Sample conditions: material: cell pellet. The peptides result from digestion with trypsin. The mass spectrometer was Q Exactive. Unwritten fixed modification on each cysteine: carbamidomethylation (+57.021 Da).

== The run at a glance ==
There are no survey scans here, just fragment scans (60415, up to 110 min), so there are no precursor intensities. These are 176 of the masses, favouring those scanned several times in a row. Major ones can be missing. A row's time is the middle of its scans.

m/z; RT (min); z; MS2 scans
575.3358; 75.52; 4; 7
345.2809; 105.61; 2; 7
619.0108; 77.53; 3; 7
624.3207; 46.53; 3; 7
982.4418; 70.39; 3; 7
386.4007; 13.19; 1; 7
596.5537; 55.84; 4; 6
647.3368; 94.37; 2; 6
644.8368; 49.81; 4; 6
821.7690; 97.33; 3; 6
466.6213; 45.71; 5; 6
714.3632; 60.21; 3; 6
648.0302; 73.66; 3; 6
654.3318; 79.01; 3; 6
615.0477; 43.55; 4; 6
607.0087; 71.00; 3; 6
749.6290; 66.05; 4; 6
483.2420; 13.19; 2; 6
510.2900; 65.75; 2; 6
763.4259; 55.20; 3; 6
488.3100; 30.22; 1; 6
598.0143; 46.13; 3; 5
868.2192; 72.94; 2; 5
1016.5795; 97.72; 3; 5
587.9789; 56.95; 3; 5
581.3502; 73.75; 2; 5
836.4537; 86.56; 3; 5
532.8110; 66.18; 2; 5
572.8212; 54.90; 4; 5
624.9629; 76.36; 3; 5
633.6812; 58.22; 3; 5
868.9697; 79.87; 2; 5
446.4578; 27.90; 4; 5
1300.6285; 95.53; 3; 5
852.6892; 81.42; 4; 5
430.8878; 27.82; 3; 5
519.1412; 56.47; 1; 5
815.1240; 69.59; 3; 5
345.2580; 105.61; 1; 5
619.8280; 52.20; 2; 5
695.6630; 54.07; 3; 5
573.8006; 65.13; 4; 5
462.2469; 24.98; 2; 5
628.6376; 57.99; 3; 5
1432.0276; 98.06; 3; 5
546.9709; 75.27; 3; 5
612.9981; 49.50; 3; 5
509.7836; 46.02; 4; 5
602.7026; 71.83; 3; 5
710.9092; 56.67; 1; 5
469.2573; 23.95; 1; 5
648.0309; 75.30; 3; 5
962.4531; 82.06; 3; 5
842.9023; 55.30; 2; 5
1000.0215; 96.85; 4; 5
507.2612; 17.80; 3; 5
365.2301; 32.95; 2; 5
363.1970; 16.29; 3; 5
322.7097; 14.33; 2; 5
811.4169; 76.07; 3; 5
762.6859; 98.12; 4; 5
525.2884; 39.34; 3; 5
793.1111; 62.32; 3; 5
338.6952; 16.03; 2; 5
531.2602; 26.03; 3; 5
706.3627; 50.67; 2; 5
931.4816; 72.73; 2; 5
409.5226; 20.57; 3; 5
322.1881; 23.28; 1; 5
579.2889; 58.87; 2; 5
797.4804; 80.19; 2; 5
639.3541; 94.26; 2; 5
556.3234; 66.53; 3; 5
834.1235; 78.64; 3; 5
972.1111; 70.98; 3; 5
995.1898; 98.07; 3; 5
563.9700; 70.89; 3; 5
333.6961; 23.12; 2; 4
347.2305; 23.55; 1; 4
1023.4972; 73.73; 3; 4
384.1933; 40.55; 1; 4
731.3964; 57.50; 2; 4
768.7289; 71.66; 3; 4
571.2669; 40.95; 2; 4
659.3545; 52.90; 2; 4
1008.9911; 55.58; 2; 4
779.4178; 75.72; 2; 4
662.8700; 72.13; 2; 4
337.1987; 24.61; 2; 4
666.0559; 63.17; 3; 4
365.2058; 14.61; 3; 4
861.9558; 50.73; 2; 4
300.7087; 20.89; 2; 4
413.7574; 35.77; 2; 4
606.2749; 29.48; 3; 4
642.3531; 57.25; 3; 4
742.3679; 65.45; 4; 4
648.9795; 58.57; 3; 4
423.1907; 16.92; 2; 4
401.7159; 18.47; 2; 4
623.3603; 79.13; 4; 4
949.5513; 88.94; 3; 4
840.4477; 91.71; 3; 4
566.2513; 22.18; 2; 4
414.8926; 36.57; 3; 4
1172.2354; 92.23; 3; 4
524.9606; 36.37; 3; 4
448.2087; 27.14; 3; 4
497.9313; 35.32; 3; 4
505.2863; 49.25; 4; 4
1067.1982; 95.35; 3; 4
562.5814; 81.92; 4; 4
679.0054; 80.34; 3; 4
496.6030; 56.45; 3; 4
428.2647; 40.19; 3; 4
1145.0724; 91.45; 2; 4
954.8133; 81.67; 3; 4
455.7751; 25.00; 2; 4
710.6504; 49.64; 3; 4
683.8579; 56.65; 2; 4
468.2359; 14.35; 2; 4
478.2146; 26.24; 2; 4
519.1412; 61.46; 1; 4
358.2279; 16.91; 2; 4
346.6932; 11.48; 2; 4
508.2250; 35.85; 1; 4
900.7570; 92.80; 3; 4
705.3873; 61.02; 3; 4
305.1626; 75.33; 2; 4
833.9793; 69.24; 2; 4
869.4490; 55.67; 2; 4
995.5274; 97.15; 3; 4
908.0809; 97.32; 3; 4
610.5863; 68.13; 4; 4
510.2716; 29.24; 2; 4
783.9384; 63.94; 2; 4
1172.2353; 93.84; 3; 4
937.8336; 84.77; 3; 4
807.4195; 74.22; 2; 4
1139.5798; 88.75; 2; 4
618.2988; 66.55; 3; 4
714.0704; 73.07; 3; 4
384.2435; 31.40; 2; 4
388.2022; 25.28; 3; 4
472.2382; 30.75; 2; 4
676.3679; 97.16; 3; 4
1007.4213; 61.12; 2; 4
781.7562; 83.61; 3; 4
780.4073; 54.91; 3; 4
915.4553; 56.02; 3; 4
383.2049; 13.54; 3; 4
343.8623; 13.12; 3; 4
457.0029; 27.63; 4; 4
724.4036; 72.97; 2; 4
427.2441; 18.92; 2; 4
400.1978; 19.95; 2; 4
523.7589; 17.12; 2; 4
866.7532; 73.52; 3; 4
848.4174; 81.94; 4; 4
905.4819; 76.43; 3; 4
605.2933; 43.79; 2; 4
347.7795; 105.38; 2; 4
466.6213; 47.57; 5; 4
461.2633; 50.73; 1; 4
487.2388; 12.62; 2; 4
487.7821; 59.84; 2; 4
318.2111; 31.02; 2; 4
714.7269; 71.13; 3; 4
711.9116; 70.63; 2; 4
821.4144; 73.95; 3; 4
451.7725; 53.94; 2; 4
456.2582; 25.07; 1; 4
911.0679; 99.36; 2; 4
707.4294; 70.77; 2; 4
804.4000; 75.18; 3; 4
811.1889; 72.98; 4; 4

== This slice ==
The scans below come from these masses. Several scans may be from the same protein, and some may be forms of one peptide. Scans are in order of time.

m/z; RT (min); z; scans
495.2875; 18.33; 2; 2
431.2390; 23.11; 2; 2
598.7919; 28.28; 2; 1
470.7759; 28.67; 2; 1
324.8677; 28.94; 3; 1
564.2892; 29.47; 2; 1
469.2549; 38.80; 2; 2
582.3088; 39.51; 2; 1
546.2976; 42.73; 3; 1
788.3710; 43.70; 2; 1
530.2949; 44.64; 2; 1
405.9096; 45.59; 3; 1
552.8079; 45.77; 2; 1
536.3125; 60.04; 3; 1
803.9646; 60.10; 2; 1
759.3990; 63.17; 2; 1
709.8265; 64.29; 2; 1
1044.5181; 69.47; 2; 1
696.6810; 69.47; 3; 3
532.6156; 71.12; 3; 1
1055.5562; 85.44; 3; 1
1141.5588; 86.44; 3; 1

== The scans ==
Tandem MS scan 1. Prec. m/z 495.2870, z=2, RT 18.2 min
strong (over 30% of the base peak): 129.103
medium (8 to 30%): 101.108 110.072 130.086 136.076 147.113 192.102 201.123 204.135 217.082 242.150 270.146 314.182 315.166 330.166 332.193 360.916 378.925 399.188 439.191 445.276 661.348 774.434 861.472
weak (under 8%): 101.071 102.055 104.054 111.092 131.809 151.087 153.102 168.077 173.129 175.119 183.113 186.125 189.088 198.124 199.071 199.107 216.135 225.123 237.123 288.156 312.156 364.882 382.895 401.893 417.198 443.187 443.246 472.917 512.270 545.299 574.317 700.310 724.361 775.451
Explained peaks: imm Q (101.071), a1 (101.108), imm E (102.055), y1-18 (129.103), y1-17 (130.086), y1 (147.113), y2-18 (186.125), b2-18 (198.124), b2-17 (199.107), y2 (204.135), b2 (216.135), SLS-18 internal (270.146), SLS internal (288.156), LSE-18 internal (312.156), y3-18 (314.182), y3-17 (315.166), LSE internal (330.166), y3 (332.193), SLSE internal (417.198), y4 (445.276), b5 (545.299), y5 (574.317), y6 (661.348), y7 (774.434), y8 (861.472)
Best candidate: KSLSEIQGK, 99%
From: DNA-directed RNA polymerase subunit alpha (rpoA, A0A0B7GX48, Treponema phagedenis)

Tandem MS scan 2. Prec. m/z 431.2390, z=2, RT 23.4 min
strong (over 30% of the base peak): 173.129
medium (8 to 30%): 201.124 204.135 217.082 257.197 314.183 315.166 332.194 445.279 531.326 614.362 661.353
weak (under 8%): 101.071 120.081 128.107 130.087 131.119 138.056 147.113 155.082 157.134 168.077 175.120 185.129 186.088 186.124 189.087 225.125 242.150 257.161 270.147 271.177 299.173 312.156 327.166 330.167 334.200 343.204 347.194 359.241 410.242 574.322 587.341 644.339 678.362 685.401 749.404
Compared with scan 1, the neutral mass is about 128.10 Da lighter. Recurring here: that scan's y1, y2, y3, y4, y5 and y6.
Explained peaks: imm Q (101.071), y1-17 (130.087), y1 (147.113), a2 (173.129), QG internal (186.088), y2-18 (186.124), SE-28 internal (189.087), b2 (201.124), y2 (204.135), SE internal (217.082), IQ internal (242.150), b3-18 (270.147), IQG internal (299.173), LSE-18 internal (312.156), y3-18 (314.183), y3-17 (315.166), LSE internal (330.167), y3 (332.194), y4 (445.279), y5 (574.322), y6 (661.353)
Best candidate: SLSEIQGK, 99%
From: DNA-directed RNA polymerase subunit alpha (rpoA, A0A0B7GX48, Treponema phagedenis)
Looks chimeric with: LAM(ox)TAAIR/2 at m/z 431.75, with y1 (175.120), b2 (185.129), y3 (359.241), y5 (531.326), y6 (678.362), y7 (749.404)

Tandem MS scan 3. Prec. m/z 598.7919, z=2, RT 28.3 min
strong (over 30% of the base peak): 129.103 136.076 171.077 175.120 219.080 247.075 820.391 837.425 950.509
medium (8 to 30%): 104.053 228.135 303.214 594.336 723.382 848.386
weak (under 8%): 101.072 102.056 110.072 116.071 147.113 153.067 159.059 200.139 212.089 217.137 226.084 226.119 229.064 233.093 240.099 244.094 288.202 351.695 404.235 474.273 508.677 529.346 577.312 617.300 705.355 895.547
Explained peaks: imm Q (101.072), imm E (102.056), imm M (104.053), imm Y (136.076), y1 (175.120), LN-28 internal (200.139), a2 (219.080), NE-18 internal (226.084), LN internal (228.135), b2-18 (229.064), NE internal (244.094), b2 (247.075), y2 (303.214), y4-17 (577.312), y4 (594.336), y5 (723.382), y6-17 (820.391), y6 (837.425), y7 (950.509)
Best candidate: DMLNEQYKR, 99%
From: Protein HflK (hflK, A0AAE6ITY0, Treponema phagedenis)

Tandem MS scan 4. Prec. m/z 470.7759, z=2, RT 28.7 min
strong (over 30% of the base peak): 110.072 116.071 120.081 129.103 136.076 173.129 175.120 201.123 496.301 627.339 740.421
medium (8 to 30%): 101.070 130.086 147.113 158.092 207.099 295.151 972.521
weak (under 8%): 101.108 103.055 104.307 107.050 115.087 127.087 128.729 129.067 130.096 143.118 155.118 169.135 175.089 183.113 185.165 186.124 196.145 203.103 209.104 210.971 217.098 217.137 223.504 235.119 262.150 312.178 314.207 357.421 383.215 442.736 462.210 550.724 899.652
Explained peaks: imm H (110.072), y1-17 (158.092), a2 (173.129), y1 (175.120), b2-18 (183.113), b2 (201.123), AH internal (209.104), y2-17 (295.151), y2 (312.178), b3 (314.207), y3 (383.215), y4 (496.301), y5 (627.339), y6 (740.421)
Best candidate: TVIMIAHR, 98%
From: ABC transporter ATP-binding protein (FUT82_03050, A0AAE6IRS6, Treponema phagedenis)

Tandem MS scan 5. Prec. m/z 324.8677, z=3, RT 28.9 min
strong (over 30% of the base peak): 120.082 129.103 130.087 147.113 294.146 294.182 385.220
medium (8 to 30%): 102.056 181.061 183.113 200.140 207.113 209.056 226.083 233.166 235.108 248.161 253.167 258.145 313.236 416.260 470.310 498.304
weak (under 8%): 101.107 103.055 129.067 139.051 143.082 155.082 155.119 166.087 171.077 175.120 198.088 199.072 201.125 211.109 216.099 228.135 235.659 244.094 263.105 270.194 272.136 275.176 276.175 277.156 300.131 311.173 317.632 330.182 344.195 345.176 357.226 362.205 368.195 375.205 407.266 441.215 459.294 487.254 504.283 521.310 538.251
Explained peaks: imm K (101.107), y1-18 (129.103), y1-17 (130.087), y1 (147.113), y2 (248.161), b2-17 (253.167), b2 (270.194), y3-18 (344.195), y3-17 (345.176), a3 (357.226), y3 (362.205), b3-17 (368.195), b3 (385.220), a4 (470.310), b4 (498.304)
Best candidate: IRDLLNTK, 99%
From: DNA-directed RNA polymerase subunit alpha (rpoA, A0A0B7GX48, Treponema phagedenis)

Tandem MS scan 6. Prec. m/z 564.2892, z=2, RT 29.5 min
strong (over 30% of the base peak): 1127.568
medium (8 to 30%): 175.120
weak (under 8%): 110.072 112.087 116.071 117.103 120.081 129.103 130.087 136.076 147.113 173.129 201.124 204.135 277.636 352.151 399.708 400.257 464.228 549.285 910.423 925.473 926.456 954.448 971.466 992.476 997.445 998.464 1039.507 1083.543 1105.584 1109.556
Explained peaks: imm R-17 (112.087), a2 (173.129), y1 (175.120), b2 (201.124), b3 (352.151), y8(2+) (464.228), y8-17 (910.423), y9-17 (997.445), p (1127.568)
Best candidate: ISEQTLASTR plus a sodium ion in place of a proton (+21.982 Da), site not determined, 30%
From: DNA-directed RNA polymerase subunit alpha (rpoA, A0A0B7GX48, Treponema phagedenis), if the peptide is right

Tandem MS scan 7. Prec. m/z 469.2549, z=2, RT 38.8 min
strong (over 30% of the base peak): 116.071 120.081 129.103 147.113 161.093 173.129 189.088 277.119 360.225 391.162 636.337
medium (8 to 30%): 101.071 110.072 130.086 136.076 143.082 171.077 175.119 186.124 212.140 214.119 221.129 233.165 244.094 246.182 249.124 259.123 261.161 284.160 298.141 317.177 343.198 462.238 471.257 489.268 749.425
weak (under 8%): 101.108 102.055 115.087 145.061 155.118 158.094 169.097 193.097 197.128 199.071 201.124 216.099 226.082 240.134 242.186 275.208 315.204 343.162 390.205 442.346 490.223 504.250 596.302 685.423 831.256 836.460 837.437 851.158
Explained peaks: imm K (101.108), imm E (102.055), imm F (120.081), y1-18 (129.103), y1-17 (130.086), y1 (147.113), a2 (161.093), b2-18 (171.077), SI-28 internal (173.129), NV-28 internal (186.124), b2 (189.088), SI internal (201.124), NV internal (214.119), EN-28 internal (216.099), EN-18 internal (226.082), IF-28 internal (233.165), EN internal (244.094), y2 (246.182), FE-28 internal (249.124), IF internal (261.161), FE internal (277.119), b3-18 (284.160), ENV internal (343.162), y3-17 (343.198), y3 (360.225), IFE internal (390.205), FEN internal (391.162), y4-18 (471.257), y4 (489.268), IFEN internal (504.250), y5 (636.337), y6 (749.425), y7 (836.460)
Best candidate: TSIFENVK, 99%
From: ABC transporter ATP-binding protein (FUT82_03050, A0AAE6IRS6, Treponema phagedenis)

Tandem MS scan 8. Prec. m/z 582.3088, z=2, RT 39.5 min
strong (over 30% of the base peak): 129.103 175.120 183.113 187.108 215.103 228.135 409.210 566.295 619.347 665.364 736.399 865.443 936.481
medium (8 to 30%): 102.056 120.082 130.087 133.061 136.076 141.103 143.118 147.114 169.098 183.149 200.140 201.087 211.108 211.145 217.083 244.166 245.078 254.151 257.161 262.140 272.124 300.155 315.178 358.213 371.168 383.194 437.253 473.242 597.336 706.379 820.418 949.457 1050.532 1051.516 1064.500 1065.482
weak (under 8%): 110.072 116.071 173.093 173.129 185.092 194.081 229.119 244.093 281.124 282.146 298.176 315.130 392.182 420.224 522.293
Explained peaks: imm E (102.056), imm Y (136.076), y1 (175.120), a2 (200.140), b2-17 (211.108), b2 (228.135), y2-17 (257.161), AEA internal (272.124), b3-17 (282.146), EAV internal (300.155), NAE internal (315.130), VEY internal (392.182), y3-17 (420.224), y3 (437.253), y4 (566.295), y5 (665.364), y6 (736.399), y7 (865.443), y8 (936.481), y9 (1050.532)
Best candidate: LNAEAVEYVR, 99%
From: ABC transporter ATP-binding protein (FUT82_03050, A0AAE6IRS6, Treponema phagedenis)
Looks chimeric with: VDENSPLFDK/2 at m/z 582.28, with y1 (147.114), b2 (215.103), y2 (262.140), y3 (409.210), y4 (522.293), y5 (619.347), y6 (706.379), y7 (820.418)

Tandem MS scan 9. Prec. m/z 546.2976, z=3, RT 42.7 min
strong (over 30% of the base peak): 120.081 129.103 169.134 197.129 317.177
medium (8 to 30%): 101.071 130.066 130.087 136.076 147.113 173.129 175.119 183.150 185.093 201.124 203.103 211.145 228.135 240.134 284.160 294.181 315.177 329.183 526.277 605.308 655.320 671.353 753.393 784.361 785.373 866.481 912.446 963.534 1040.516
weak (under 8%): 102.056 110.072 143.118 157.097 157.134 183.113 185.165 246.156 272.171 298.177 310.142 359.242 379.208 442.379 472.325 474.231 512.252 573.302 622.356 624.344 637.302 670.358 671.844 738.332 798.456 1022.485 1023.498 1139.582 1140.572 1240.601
Explained peaks: imm Q (101.071), imm E (102.056), imm F (120.081), a2 (169.134), y1 (175.119), b2 (197.129), PVT internal (298.177), TVQ internal (329.183), y3 (379.208), y8-17(2+) (512.252), y4 (526.277), y5-18 (637.302), y5 (655.320), y6 (784.361), y8-17 (1023.498), y8 (1040.516), y9 (1139.582)
Best candidate: VPVTTVQKEEFGFR, 99%
From: Protein HflK (hflK, A0AAE6ITY0, Treponema phagedenis)
Looks chimeric with: KPIMSQLFK/2 at m/z 546.32, with y1 (147.113), y2 (294.181), y5 (622.356), y6 (753.393), b7 (798.456), y7 (866.481), y8 (963.534)

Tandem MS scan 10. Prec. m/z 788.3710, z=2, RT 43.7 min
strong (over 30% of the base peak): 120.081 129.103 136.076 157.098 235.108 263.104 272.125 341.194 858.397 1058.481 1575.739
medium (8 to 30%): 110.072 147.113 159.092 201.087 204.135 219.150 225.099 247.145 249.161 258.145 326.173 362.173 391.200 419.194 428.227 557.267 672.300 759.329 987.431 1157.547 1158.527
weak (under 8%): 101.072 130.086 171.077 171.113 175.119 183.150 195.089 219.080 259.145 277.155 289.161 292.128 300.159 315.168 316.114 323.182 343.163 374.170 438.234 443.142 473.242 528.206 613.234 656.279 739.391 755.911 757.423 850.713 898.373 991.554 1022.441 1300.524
Explained peaks: imm H (110.072), imm F (120.081), a2 (129.103), y1-17 (130.086), y1 (147.113), b2 (157.098), VA internal (171.113), HG internal (195.089), AE internal (201.087), y2 (204.135), FV-28 internal (219.150), SH internal (225.099), DF-28 internal (235.108), FV internal (247.145), DF internal (263.104), b3 (272.125), VAE internal (300.159), y3-18 (323.182), y3 (341.194), VDF internal (362.173), a4 (391.200), b4 (419.194), y4 (428.227), y5 (557.267), y6 (672.300), y7 (759.329), y8 (858.397), y9 (987.431), y10 (1058.481), y11 (1157.547), p (1575.739)
Best candidate: GVDFVAEVSDESHGK, 99%
From: DNA-directed RNA polymerase subunit alpha (rpoA, A0A0B7GX48, Treponema phagedenis)

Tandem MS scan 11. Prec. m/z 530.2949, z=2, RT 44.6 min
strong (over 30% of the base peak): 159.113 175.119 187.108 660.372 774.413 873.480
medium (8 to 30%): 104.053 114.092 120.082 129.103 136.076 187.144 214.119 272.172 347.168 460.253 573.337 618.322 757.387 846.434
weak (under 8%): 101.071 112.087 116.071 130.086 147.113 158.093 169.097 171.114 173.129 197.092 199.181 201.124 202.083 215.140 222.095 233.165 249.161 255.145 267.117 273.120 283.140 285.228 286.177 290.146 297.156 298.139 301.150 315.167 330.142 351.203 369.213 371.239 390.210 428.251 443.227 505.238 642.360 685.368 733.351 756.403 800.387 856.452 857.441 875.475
Explained peaks: imm R-17 (112.087), y1-17 (158.093), a2 (159.113), b2-18 (169.097), IG internal (171.114), SL-28 internal (173.129), y1 (175.119), b2 (187.108), SL internal (201.124), NS internal (202.083), VN internal (214.119), y2-17 (273.120), VNS-18 internal (283.140), b3 (286.177), y2 (290.146), NSL-18 internal (297.156), VNS internal (301.150), NSL internal (315.167), y3-17 (330.142), y3 (347.168), NSLI internal (428.251), y4-17 (443.227), y4 (460.253), y5 (573.337), y6-18 (642.360), y6 (660.372), y7-18 (756.403), y7-17 (757.387), y7 (774.413), y8-17 (856.452), y8 (873.480)
Best candidate: SVVNSLIGDR, 99%
From: Protein HflK (hflK, A0AAE6ITY0, Treponema phagedenis)

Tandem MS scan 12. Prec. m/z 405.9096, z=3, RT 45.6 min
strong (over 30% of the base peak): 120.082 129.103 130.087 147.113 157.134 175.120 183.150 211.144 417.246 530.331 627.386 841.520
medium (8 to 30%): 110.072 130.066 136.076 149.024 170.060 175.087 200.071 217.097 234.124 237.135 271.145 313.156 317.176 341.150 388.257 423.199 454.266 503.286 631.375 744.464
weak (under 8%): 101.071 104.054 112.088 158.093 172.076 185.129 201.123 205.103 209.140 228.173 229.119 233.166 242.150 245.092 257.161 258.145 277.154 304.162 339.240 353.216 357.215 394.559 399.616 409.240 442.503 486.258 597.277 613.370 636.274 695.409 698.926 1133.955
Explained peaks: imm Q (101.071), imm F (120.082), y1-18 (129.103), y1-17 (130.087), y1 (147.113), a2 (234.124), b2-17 (245.092), y2-18 (257.161), y2-17 (258.145), PLK internal (339.240), b6(2+) (357.215), y3 (388.257), PLKD internal (454.266), y4-17 (486.258), y4 (503.286), y5-18 (613.370), y5 (631.375), PLKDLQ internal (695.409), y6 (744.464), y7 (841.520)
Best candidate: NFLPLKDLQK, 99%
From: Protein HflK (hflK, A0AAE6ITY0, Treponema phagedenis)

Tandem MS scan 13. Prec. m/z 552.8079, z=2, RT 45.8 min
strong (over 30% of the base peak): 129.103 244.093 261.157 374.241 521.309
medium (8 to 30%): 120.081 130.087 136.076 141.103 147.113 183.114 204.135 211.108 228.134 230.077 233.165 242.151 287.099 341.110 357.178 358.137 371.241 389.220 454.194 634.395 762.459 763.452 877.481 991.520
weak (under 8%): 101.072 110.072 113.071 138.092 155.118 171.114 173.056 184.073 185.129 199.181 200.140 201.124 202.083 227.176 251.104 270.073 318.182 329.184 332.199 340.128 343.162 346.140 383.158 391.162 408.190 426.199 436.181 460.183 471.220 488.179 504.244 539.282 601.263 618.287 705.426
Explained peaks: imm F (120.081), y1-18 (129.103), y1-17 (130.087), y1 (147.113), IG internal (171.114), DG internal (173.056), AI internal (185.129), a2 (200.140), ND-28 internal (202.083), y2 (204.135), b2-17 (211.108), b2 (228.134), ND internal (230.077), GAI internal (242.151), DGA internal (244.093), y3 (261.157), NDG internal (287.099), FIG internal (318.182), AIF internal (332.199), b3 (343.162), DGAI internal (357.178), NDGA internal (358.137), y4 (374.241), b4-17 (383.158), GAIF internal (389.220), b5-17 (454.194), b5 (471.220), y5 (521.309), y6 (634.395), y7 (705.426), y8 (762.459), y9 (877.481), y10 (991.520)
Best candidate: INDGAIFIGGK, 99%
From: ABC transporter ATP-binding protein (FUT82_03050, A0AAE6IRS6, Treponema phagedenis)

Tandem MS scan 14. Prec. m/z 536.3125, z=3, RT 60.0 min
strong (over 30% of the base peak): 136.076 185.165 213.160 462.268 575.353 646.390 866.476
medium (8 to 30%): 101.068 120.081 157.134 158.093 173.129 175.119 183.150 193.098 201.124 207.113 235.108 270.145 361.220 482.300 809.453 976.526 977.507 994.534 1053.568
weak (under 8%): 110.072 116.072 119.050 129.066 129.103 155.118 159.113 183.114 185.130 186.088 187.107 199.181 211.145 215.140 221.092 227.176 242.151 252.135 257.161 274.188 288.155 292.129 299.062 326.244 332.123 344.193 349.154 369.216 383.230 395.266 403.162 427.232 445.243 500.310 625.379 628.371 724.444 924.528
Explained peaks: imm Y (136.076), AI-28 internal (157.134), y1-17 (158.093), SV-28 internal (159.113), LS-28 internal (173.129), y1 (175.119), LS-18 internal (183.114), AI internal (185.130), a2 (185.165), QG internal (186.088), SV internal (187.107), GY-28 internal (193.098), LL-28 internal (199.181), LS internal (201.124), YA-28 internal (207.113), b2 (213.160), IT internal (215.140), GY internal (221.092), LL internal (227.176), YA internal (235.108), IQ internal (242.151), y2-17 (257.161), LSS-18 internal (270.145), y2 (274.188), LSS internal (288.155), GYA internal (292.129), b3 (326.244), y3-17 (344.193), QGY internal (349.154), y3 (361.220), b4-18 (395.266), y4-17 (445.243), y4 (462.268), b5-18 (482.300), b5 (500.310), y5 (575.353), y6 (646.390), y7 (809.453), y8 (866.476), y9-18 (976.526), y9-17 (977.507), y9 (994.534)
Best candidate: VLLSSIQGYAITSVR, 99%
From: DNA-directed RNA polymerase subunit alpha (rpoA, A0A0B7GX48, Treponema phagedenis)

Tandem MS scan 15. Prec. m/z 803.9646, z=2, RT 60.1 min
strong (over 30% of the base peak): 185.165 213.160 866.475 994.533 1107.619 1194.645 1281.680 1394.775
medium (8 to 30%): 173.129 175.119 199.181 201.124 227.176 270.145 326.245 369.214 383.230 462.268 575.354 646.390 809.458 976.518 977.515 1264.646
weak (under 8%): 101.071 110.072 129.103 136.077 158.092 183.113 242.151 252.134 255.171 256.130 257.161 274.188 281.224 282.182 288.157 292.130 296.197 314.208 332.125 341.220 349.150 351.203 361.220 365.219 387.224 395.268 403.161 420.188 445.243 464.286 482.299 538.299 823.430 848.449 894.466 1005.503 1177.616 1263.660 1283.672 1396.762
The same neutral mass as scan 14, in a different charge state and at about the same time. Recurring here: that scan's y2, y3, y4, y5, y6, y7, y8 and y9.
Explained peaks: imm Q (101.071), imm Y (136.077), y1-17 (158.092), LS-28 internal (173.129), y1 (175.119), LS-18 internal (183.113), a2 (185.165), LL-28 internal (199.181), LS internal (201.124), b2 (213.160), LL internal (227.176), IQ internal (242.151), y2-17 (257.161), LSS-18 internal (270.145), y2 (274.188), LSS internal (288.157), GYA internal (292.130), LLS-18 internal (296.197), LLS internal (314.208), b3 (326.245), QGY internal (349.150), y3 (361.220), b4-18 (395.268), QGYA internal (420.188), y4-17 (445.243), y4 (462.268), b5-18 (482.299), y5 (575.354), y6 (646.390), y7 (809.458), y8 (866.475), y9-18 (976.518), y9-17 (977.515), y9 (994.533), y10 (1107.619), y11-17 (1177.616), y11 (1194.645), y12-17 (1264.646), y12 (1281.680), y13 (1394.775)
Best candidate: VLLSSIQGYAITSVR, 99%
From: DNA-directed RNA polymerase subunit alpha (rpoA, A0A0B7GX48, Treponema phagedenis)

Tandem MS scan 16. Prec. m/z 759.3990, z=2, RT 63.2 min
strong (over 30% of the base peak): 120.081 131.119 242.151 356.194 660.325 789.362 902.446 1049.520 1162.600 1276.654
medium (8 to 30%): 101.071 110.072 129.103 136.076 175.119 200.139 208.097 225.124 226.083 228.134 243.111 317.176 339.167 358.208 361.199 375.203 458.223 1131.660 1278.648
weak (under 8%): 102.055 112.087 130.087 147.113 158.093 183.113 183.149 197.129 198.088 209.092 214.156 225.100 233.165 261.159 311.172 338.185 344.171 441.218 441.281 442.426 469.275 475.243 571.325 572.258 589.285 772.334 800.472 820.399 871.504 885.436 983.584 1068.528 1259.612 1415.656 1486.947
Explained peaks: imm Q (101.071), imm E (102.055), imm R-17 (112.087), imm F (120.081), y1-17 (158.093), y1 (175.119), NL-28 internal (200.139), a2 (214.156), b2-17 (225.124), NL internal (228.134), LF-28 internal (233.165), b2 (242.151), QN internal (243.111), LF internal (261.159), b3-18 (338.185), b3-17 (339.167), y2-17 (344.171), b3 (356.194), y2 (361.199), NLF internal (375.203), a4 (441.281), b4 (469.275), y3 (475.243), y4-17 (572.258), y4 (589.285), y5 (660.325), y6-17 (772.334), y6 (789.362), y7 (902.446), y8 (1049.520), y9 (1162.600), y10-17 (1259.612), y10 (1276.654)
Best candidate: LQNLFLEANNWR, 99%
From: ABC transporter ATP-binding protein (FUT82_03050, A0AAE6IRS6, Treponema phagedenis)

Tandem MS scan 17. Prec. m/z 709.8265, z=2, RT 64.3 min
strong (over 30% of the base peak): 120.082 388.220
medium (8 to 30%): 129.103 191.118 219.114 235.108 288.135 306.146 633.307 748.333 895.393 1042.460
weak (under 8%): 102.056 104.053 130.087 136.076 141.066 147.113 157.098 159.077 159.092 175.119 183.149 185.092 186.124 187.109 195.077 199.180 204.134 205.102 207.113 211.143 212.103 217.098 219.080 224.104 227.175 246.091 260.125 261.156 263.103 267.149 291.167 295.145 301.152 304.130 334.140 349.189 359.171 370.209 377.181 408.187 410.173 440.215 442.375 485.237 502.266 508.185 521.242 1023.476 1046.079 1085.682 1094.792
Explained peaks: imm M (104.053), imm F (120.082), y1-18 (129.103), y1-17 (130.087), b2-18 (141.066), y1 (147.113), PS-28 internal (157.098), b2 (159.077), PS internal (185.092), y2-18 (186.124), y2-17 (187.109), FA-28 internal (191.118), y2 (204.134), SF-28 internal (207.113), NP internal (212.103), SF-18 internal (217.098), FA internal (219.114), SF internal (235.108), MN internal (246.091), FD internal (263.103), FF-28 internal (267.149), b3-18 (288.135), y3 (291.167), FF internal (295.145), b3 (306.146), a4 (349.189), b4-18 (359.171), y4-18 (370.209), b4 (377.181), y4 (388.220), FFD internal (410.173), y5-17 (485.237), y5 (502.266), FDMN internal (508.185), y6 (633.307), y7 (748.333), y8 (895.393), y9 (1042.460)
Best candidate: ASFAFFDMNPSGK, 99%
From: ABC transporter ATP-binding protein (FUT82_03050, A0AAE6IRS6, Treponema phagedenis)

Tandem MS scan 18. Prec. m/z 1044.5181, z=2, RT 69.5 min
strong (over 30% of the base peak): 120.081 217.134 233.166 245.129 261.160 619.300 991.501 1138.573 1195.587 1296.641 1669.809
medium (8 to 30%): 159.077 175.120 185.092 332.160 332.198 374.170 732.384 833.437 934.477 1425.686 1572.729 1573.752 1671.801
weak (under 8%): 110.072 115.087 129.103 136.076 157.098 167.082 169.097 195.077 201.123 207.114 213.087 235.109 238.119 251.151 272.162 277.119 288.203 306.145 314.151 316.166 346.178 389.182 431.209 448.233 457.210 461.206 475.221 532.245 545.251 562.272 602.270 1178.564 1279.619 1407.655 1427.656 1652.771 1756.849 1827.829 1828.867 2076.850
Explained peaks: imm F (120.081), SP-28 internal (157.098), AS internal (159.077), SP-18 internal (167.082), y1 (175.120), SP internal (185.092), PF-28 internal (217.134), a2 (233.166), PF internal (245.129), b2 (261.160), IAS internal (272.162), FE internal (277.119), y2 (288.203), TGF internal (306.145), SPF-18 internal (314.151), SPF internal (332.160), b3 (332.198), PFE internal (374.170), y3-17 (431.209), y3 (448.233), SPFE internal (461.206), PFET internal (475.221), PFETG internal (532.245), y4-17 (545.251), y4 (562.272), y5-17 (602.270), y5 (619.300), y6 (732.384), y7 (833.437), y8 (934.477), y9 (991.501), y10 (1138.573), y11-17 (1178.564), y11 (1195.587), y12-17 (1279.619), y12 (1296.641), y13-18 (1407.655), y13 (1425.686), y15-17 (1652.771), y15 (1669.809), y16 (1756.849)
Best candidate: FIASPFETGFGTTIGNCLR, 99%
From: DNA-directed RNA polymerase subunit alpha (rpoA, A0A0B7GX48, Treponema phagedenis)

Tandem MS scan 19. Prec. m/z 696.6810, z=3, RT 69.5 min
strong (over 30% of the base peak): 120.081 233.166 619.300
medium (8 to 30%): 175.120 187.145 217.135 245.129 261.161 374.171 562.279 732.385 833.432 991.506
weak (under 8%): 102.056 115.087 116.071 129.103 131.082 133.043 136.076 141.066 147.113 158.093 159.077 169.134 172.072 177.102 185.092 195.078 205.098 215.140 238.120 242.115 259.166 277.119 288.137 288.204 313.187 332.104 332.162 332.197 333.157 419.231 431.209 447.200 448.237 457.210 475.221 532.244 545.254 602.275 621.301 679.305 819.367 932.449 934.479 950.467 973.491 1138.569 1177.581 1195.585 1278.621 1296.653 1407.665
The same neutral mass as scan 18, at another charge and at about the same time. Recurring here: that scan's y5, y6, y7, y8, y9, y10, y11 and y12.
Explained peaks: imm E (102.056), imm F (120.081), AS-28 internal (131.082), imm C(cam) (133.043), AS-18 internal (141.066), y1-17 (158.093), AS internal (159.077), GN internal (172.072), y1 (175.120), GF-28 internal (177.102), SP internal (185.092), TI-28 internal (187.145), GF internal (205.098), TI internal (215.140), PF-28 internal (217.135), a2 (233.166), PF internal (245.129), b2 (261.161), FE internal (277.119), y2 (288.204), GNC internal (332.104), SPF internal (332.162), b3 (332.197), PFE internal (374.171), b4 (419.231), y3-17 (431.209), y3 (448.237), PFET internal (475.221), PFETG internal (532.244), y4-17 (545.254), y4 (562.279), y5-17 (602.275), y5 (619.300), y6 (732.385), y7 (833.432), b9-18 (932.449), y8 (934.479), b9 (950.467), y9-18 (973.491), y9 (991.506), y10 (1138.569), y11-18 (1177.581), y11 (1195.585), y12-18 (1278.621), y12 (1296.653), y13-18 (1407.665)
Best candidate: FIASPFETGFGTTIGNCLR, 99%
From: DNA-directed RNA polymerase subunit alpha (rpoA, A0A0B7GX48, Treponema phagedenis)

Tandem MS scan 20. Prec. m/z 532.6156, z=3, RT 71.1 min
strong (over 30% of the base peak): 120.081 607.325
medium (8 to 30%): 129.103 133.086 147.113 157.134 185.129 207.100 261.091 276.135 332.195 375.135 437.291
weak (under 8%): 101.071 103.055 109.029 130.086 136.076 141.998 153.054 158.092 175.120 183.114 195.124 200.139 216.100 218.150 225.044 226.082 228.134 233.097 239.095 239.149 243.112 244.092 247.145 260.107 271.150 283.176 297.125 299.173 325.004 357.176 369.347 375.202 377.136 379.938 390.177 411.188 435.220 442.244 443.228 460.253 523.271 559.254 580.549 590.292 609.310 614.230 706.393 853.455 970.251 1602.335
Explained peaks: imm Q (101.071), imm F (120.081), y1-18 (129.103), y1-17 (130.086), y1 (147.113), a2 (157.134), b2 (185.129), y2-18 (200.139), EN-28 internal (216.100), y2 (218.150), EN-18 internal (226.082), NI internal (228.134), ME-28 internal (233.097), EN internal (244.092), FV internal (247.145), ME internal (261.091), FQ internal (276.135), NIA internal (299.173), y3 (332.195), ENI internal (357.176), MEN internal (375.135), VFQ internal (375.202), FQN internal (390.177), y4-18 (442.244), y4-17 (443.228), y4 (460.253), b5 (559.254), y5-17 (590.292), y5 (607.325), y6 (706.393), y7 (853.455)
Best candidate: ALMENIAFVFQNAK, 99%
From: ABC transporter ATP-binding protein (FUT82_03050, A0AAE6IRS6, Treponema phagedenis)

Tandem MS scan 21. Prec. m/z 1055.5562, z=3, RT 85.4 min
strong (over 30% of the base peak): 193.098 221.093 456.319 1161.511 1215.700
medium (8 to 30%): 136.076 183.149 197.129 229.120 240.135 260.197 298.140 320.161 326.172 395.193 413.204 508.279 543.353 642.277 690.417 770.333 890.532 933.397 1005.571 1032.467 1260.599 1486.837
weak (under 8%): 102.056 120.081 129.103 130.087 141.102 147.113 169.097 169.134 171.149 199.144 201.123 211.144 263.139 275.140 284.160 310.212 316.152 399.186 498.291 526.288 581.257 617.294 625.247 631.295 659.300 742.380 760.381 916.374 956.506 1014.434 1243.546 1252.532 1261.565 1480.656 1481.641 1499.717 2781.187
Explained peaks: imm E (102.056), imm F (120.081), y1-18 (129.103), y1-17 (130.087), imm Y (136.076), PA-28 internal (141.102), y1 (147.113), PA internal (169.097), VP-28 internal (169.134), VV-28 internal (171.149), IP-28 internal (183.149), a2 (193.098), VP internal (197.129), VV internal (199.144), SI internal (201.123), IP internal (211.144), b2 (221.093), VE internal (229.120), y2 (260.197), YV internal (263.139), SPV internal (284.160), PAE internal (298.140), PVL internal (310.212), LDS internal (316.152), b3 (320.161), PLD internal (326.172), PAET internal (399.186), PLDS internal (413.204), y4 (456.319), PLDSI internal (526.288), y5 (543.353), b6 (617.294), PAETNE internal (642.277), y6 (690.417), y8 (890.532), y9 (1005.571), y11 (1215.700), b11 (1252.532), b13 (1480.656), y14 (1486.837)
Best candidate: GYVPAETNEQYVEVVGTIPLDSIFSPVLK, 99%
From: DNA-directed RNA polymerase subunit alpha (rpoA, A0A0B7GX48, Treponema phagedenis)

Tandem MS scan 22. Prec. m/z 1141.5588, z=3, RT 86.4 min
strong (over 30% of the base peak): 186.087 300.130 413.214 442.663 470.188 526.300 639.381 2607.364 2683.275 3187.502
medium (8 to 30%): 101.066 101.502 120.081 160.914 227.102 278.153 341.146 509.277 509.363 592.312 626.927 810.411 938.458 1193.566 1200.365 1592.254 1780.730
Explained peaks: imm F (120.081), b2 (186.087), PE internal (227.102), y2 (278.153), b3 (300.130), PEN internal (341.146), b4 (413.214), PENE internal (470.188), b5-17 (509.277), b5 (526.300), y5 (592.312), b6 (639.381), y7 (810.411)
Best candidate: NANIIILDEASAAADPENEYEIQQAFSNLMK, 90%
From: ABC transporter ATP-binding protein (FUT82_03050, A0AAE6IRS6, Treponema phagedenis)

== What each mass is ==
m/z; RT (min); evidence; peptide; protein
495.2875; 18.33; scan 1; KSLSEIQGK; rpoA
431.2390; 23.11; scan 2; SLSEIQGK; rpoA
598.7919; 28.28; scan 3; DMLNEQYKR; hflK
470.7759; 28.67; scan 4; TVIMIAHR; ABC transporter ATP-binding protein (A0AAE6IRS6)
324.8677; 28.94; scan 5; IRDLLNTK; rpoA
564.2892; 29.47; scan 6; ISEQTLASTR with a sodium ion in place of a proton (+21.982 Da); the site is not settled (only a guess); rpoA, if the peptide is right
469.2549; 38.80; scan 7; TSIFENVK; ABC transporter ATP-binding protein (A0AAE6IRS6)
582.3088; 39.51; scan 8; LNAEAVEYVR; ABC transporter ATP-binding protein (A0AAE6IRS6)
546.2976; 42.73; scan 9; VPVTTVQKEEFGFR; hflK
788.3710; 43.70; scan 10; GVDFVAEVSDESHGK; rpoA
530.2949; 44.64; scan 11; SVVNSLIGDR; hflK
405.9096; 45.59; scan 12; NFLPLKDLQK; hflK
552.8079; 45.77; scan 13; INDGAIFIGGK; ABC transporter ATP-binding protein (A0AAE6IRS6)
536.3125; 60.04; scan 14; VLLSSIQGYAITSVR; rpoA
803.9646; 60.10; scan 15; VLLSSIQGYAITSVR; rpoA
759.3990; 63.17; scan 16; LQNLFLEANNWR; ABC transporter ATP-binding protein (A0AAE6IRS6)
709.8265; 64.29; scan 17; ASFAFFDMNPSGK; ABC transporter ATP-binding protein (A0AAE6IRS6)
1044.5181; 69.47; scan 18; FIASPFETGFGTTIGNCLR; rpoA
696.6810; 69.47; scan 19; FIASPFETGFGTTIGNCLR; rpoA
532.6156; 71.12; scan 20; ALMENIAFVFQNAK; ABC transporter ATP-binding protein (A0AAE6IRS6)
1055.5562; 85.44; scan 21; GYVPAETNEQYVEVVGTIPLDSIFSPVLK; rpoA
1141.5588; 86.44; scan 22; NANIIILDEASAAADPENEYEIQQAFSNLMK; ABC transporter ATP-binding protein (A0AAE6IRS6)

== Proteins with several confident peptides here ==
- Scans 1, 2, 5, 10, 14, 15, 18, 19 and 21: 7 peptides of DNA-directed RNA polymerase subunit alpha (rpoA, A0A0B7GX48, Treponema phagedenis). These scans cover residues 15-48, 50-64, 164-192, 262-269 and 311-319 of its 351 residues. Scan 6 may belong here too.
- Scans 3, 9, 11 and 12: 4 peptides of Protein HflK (hflK, A0AAE6ITY0, Treponema phagedenis). These scans cover residues 125-138, 201-210, 229-237 and 361-370 of its 373 residues.
- Scans 4, 7, 8, 13, 16, 17, 20 and 22: 8 peptides of ABC transporter ATP-binding protein (FUT82_03050, A0AAE6IRS6, Treponema phagedenis). These scans cover residues 102-114, 193-202, 387-397, 406-419, 423-430, 489-519, 522-529 and 566-577 of its 581 residues.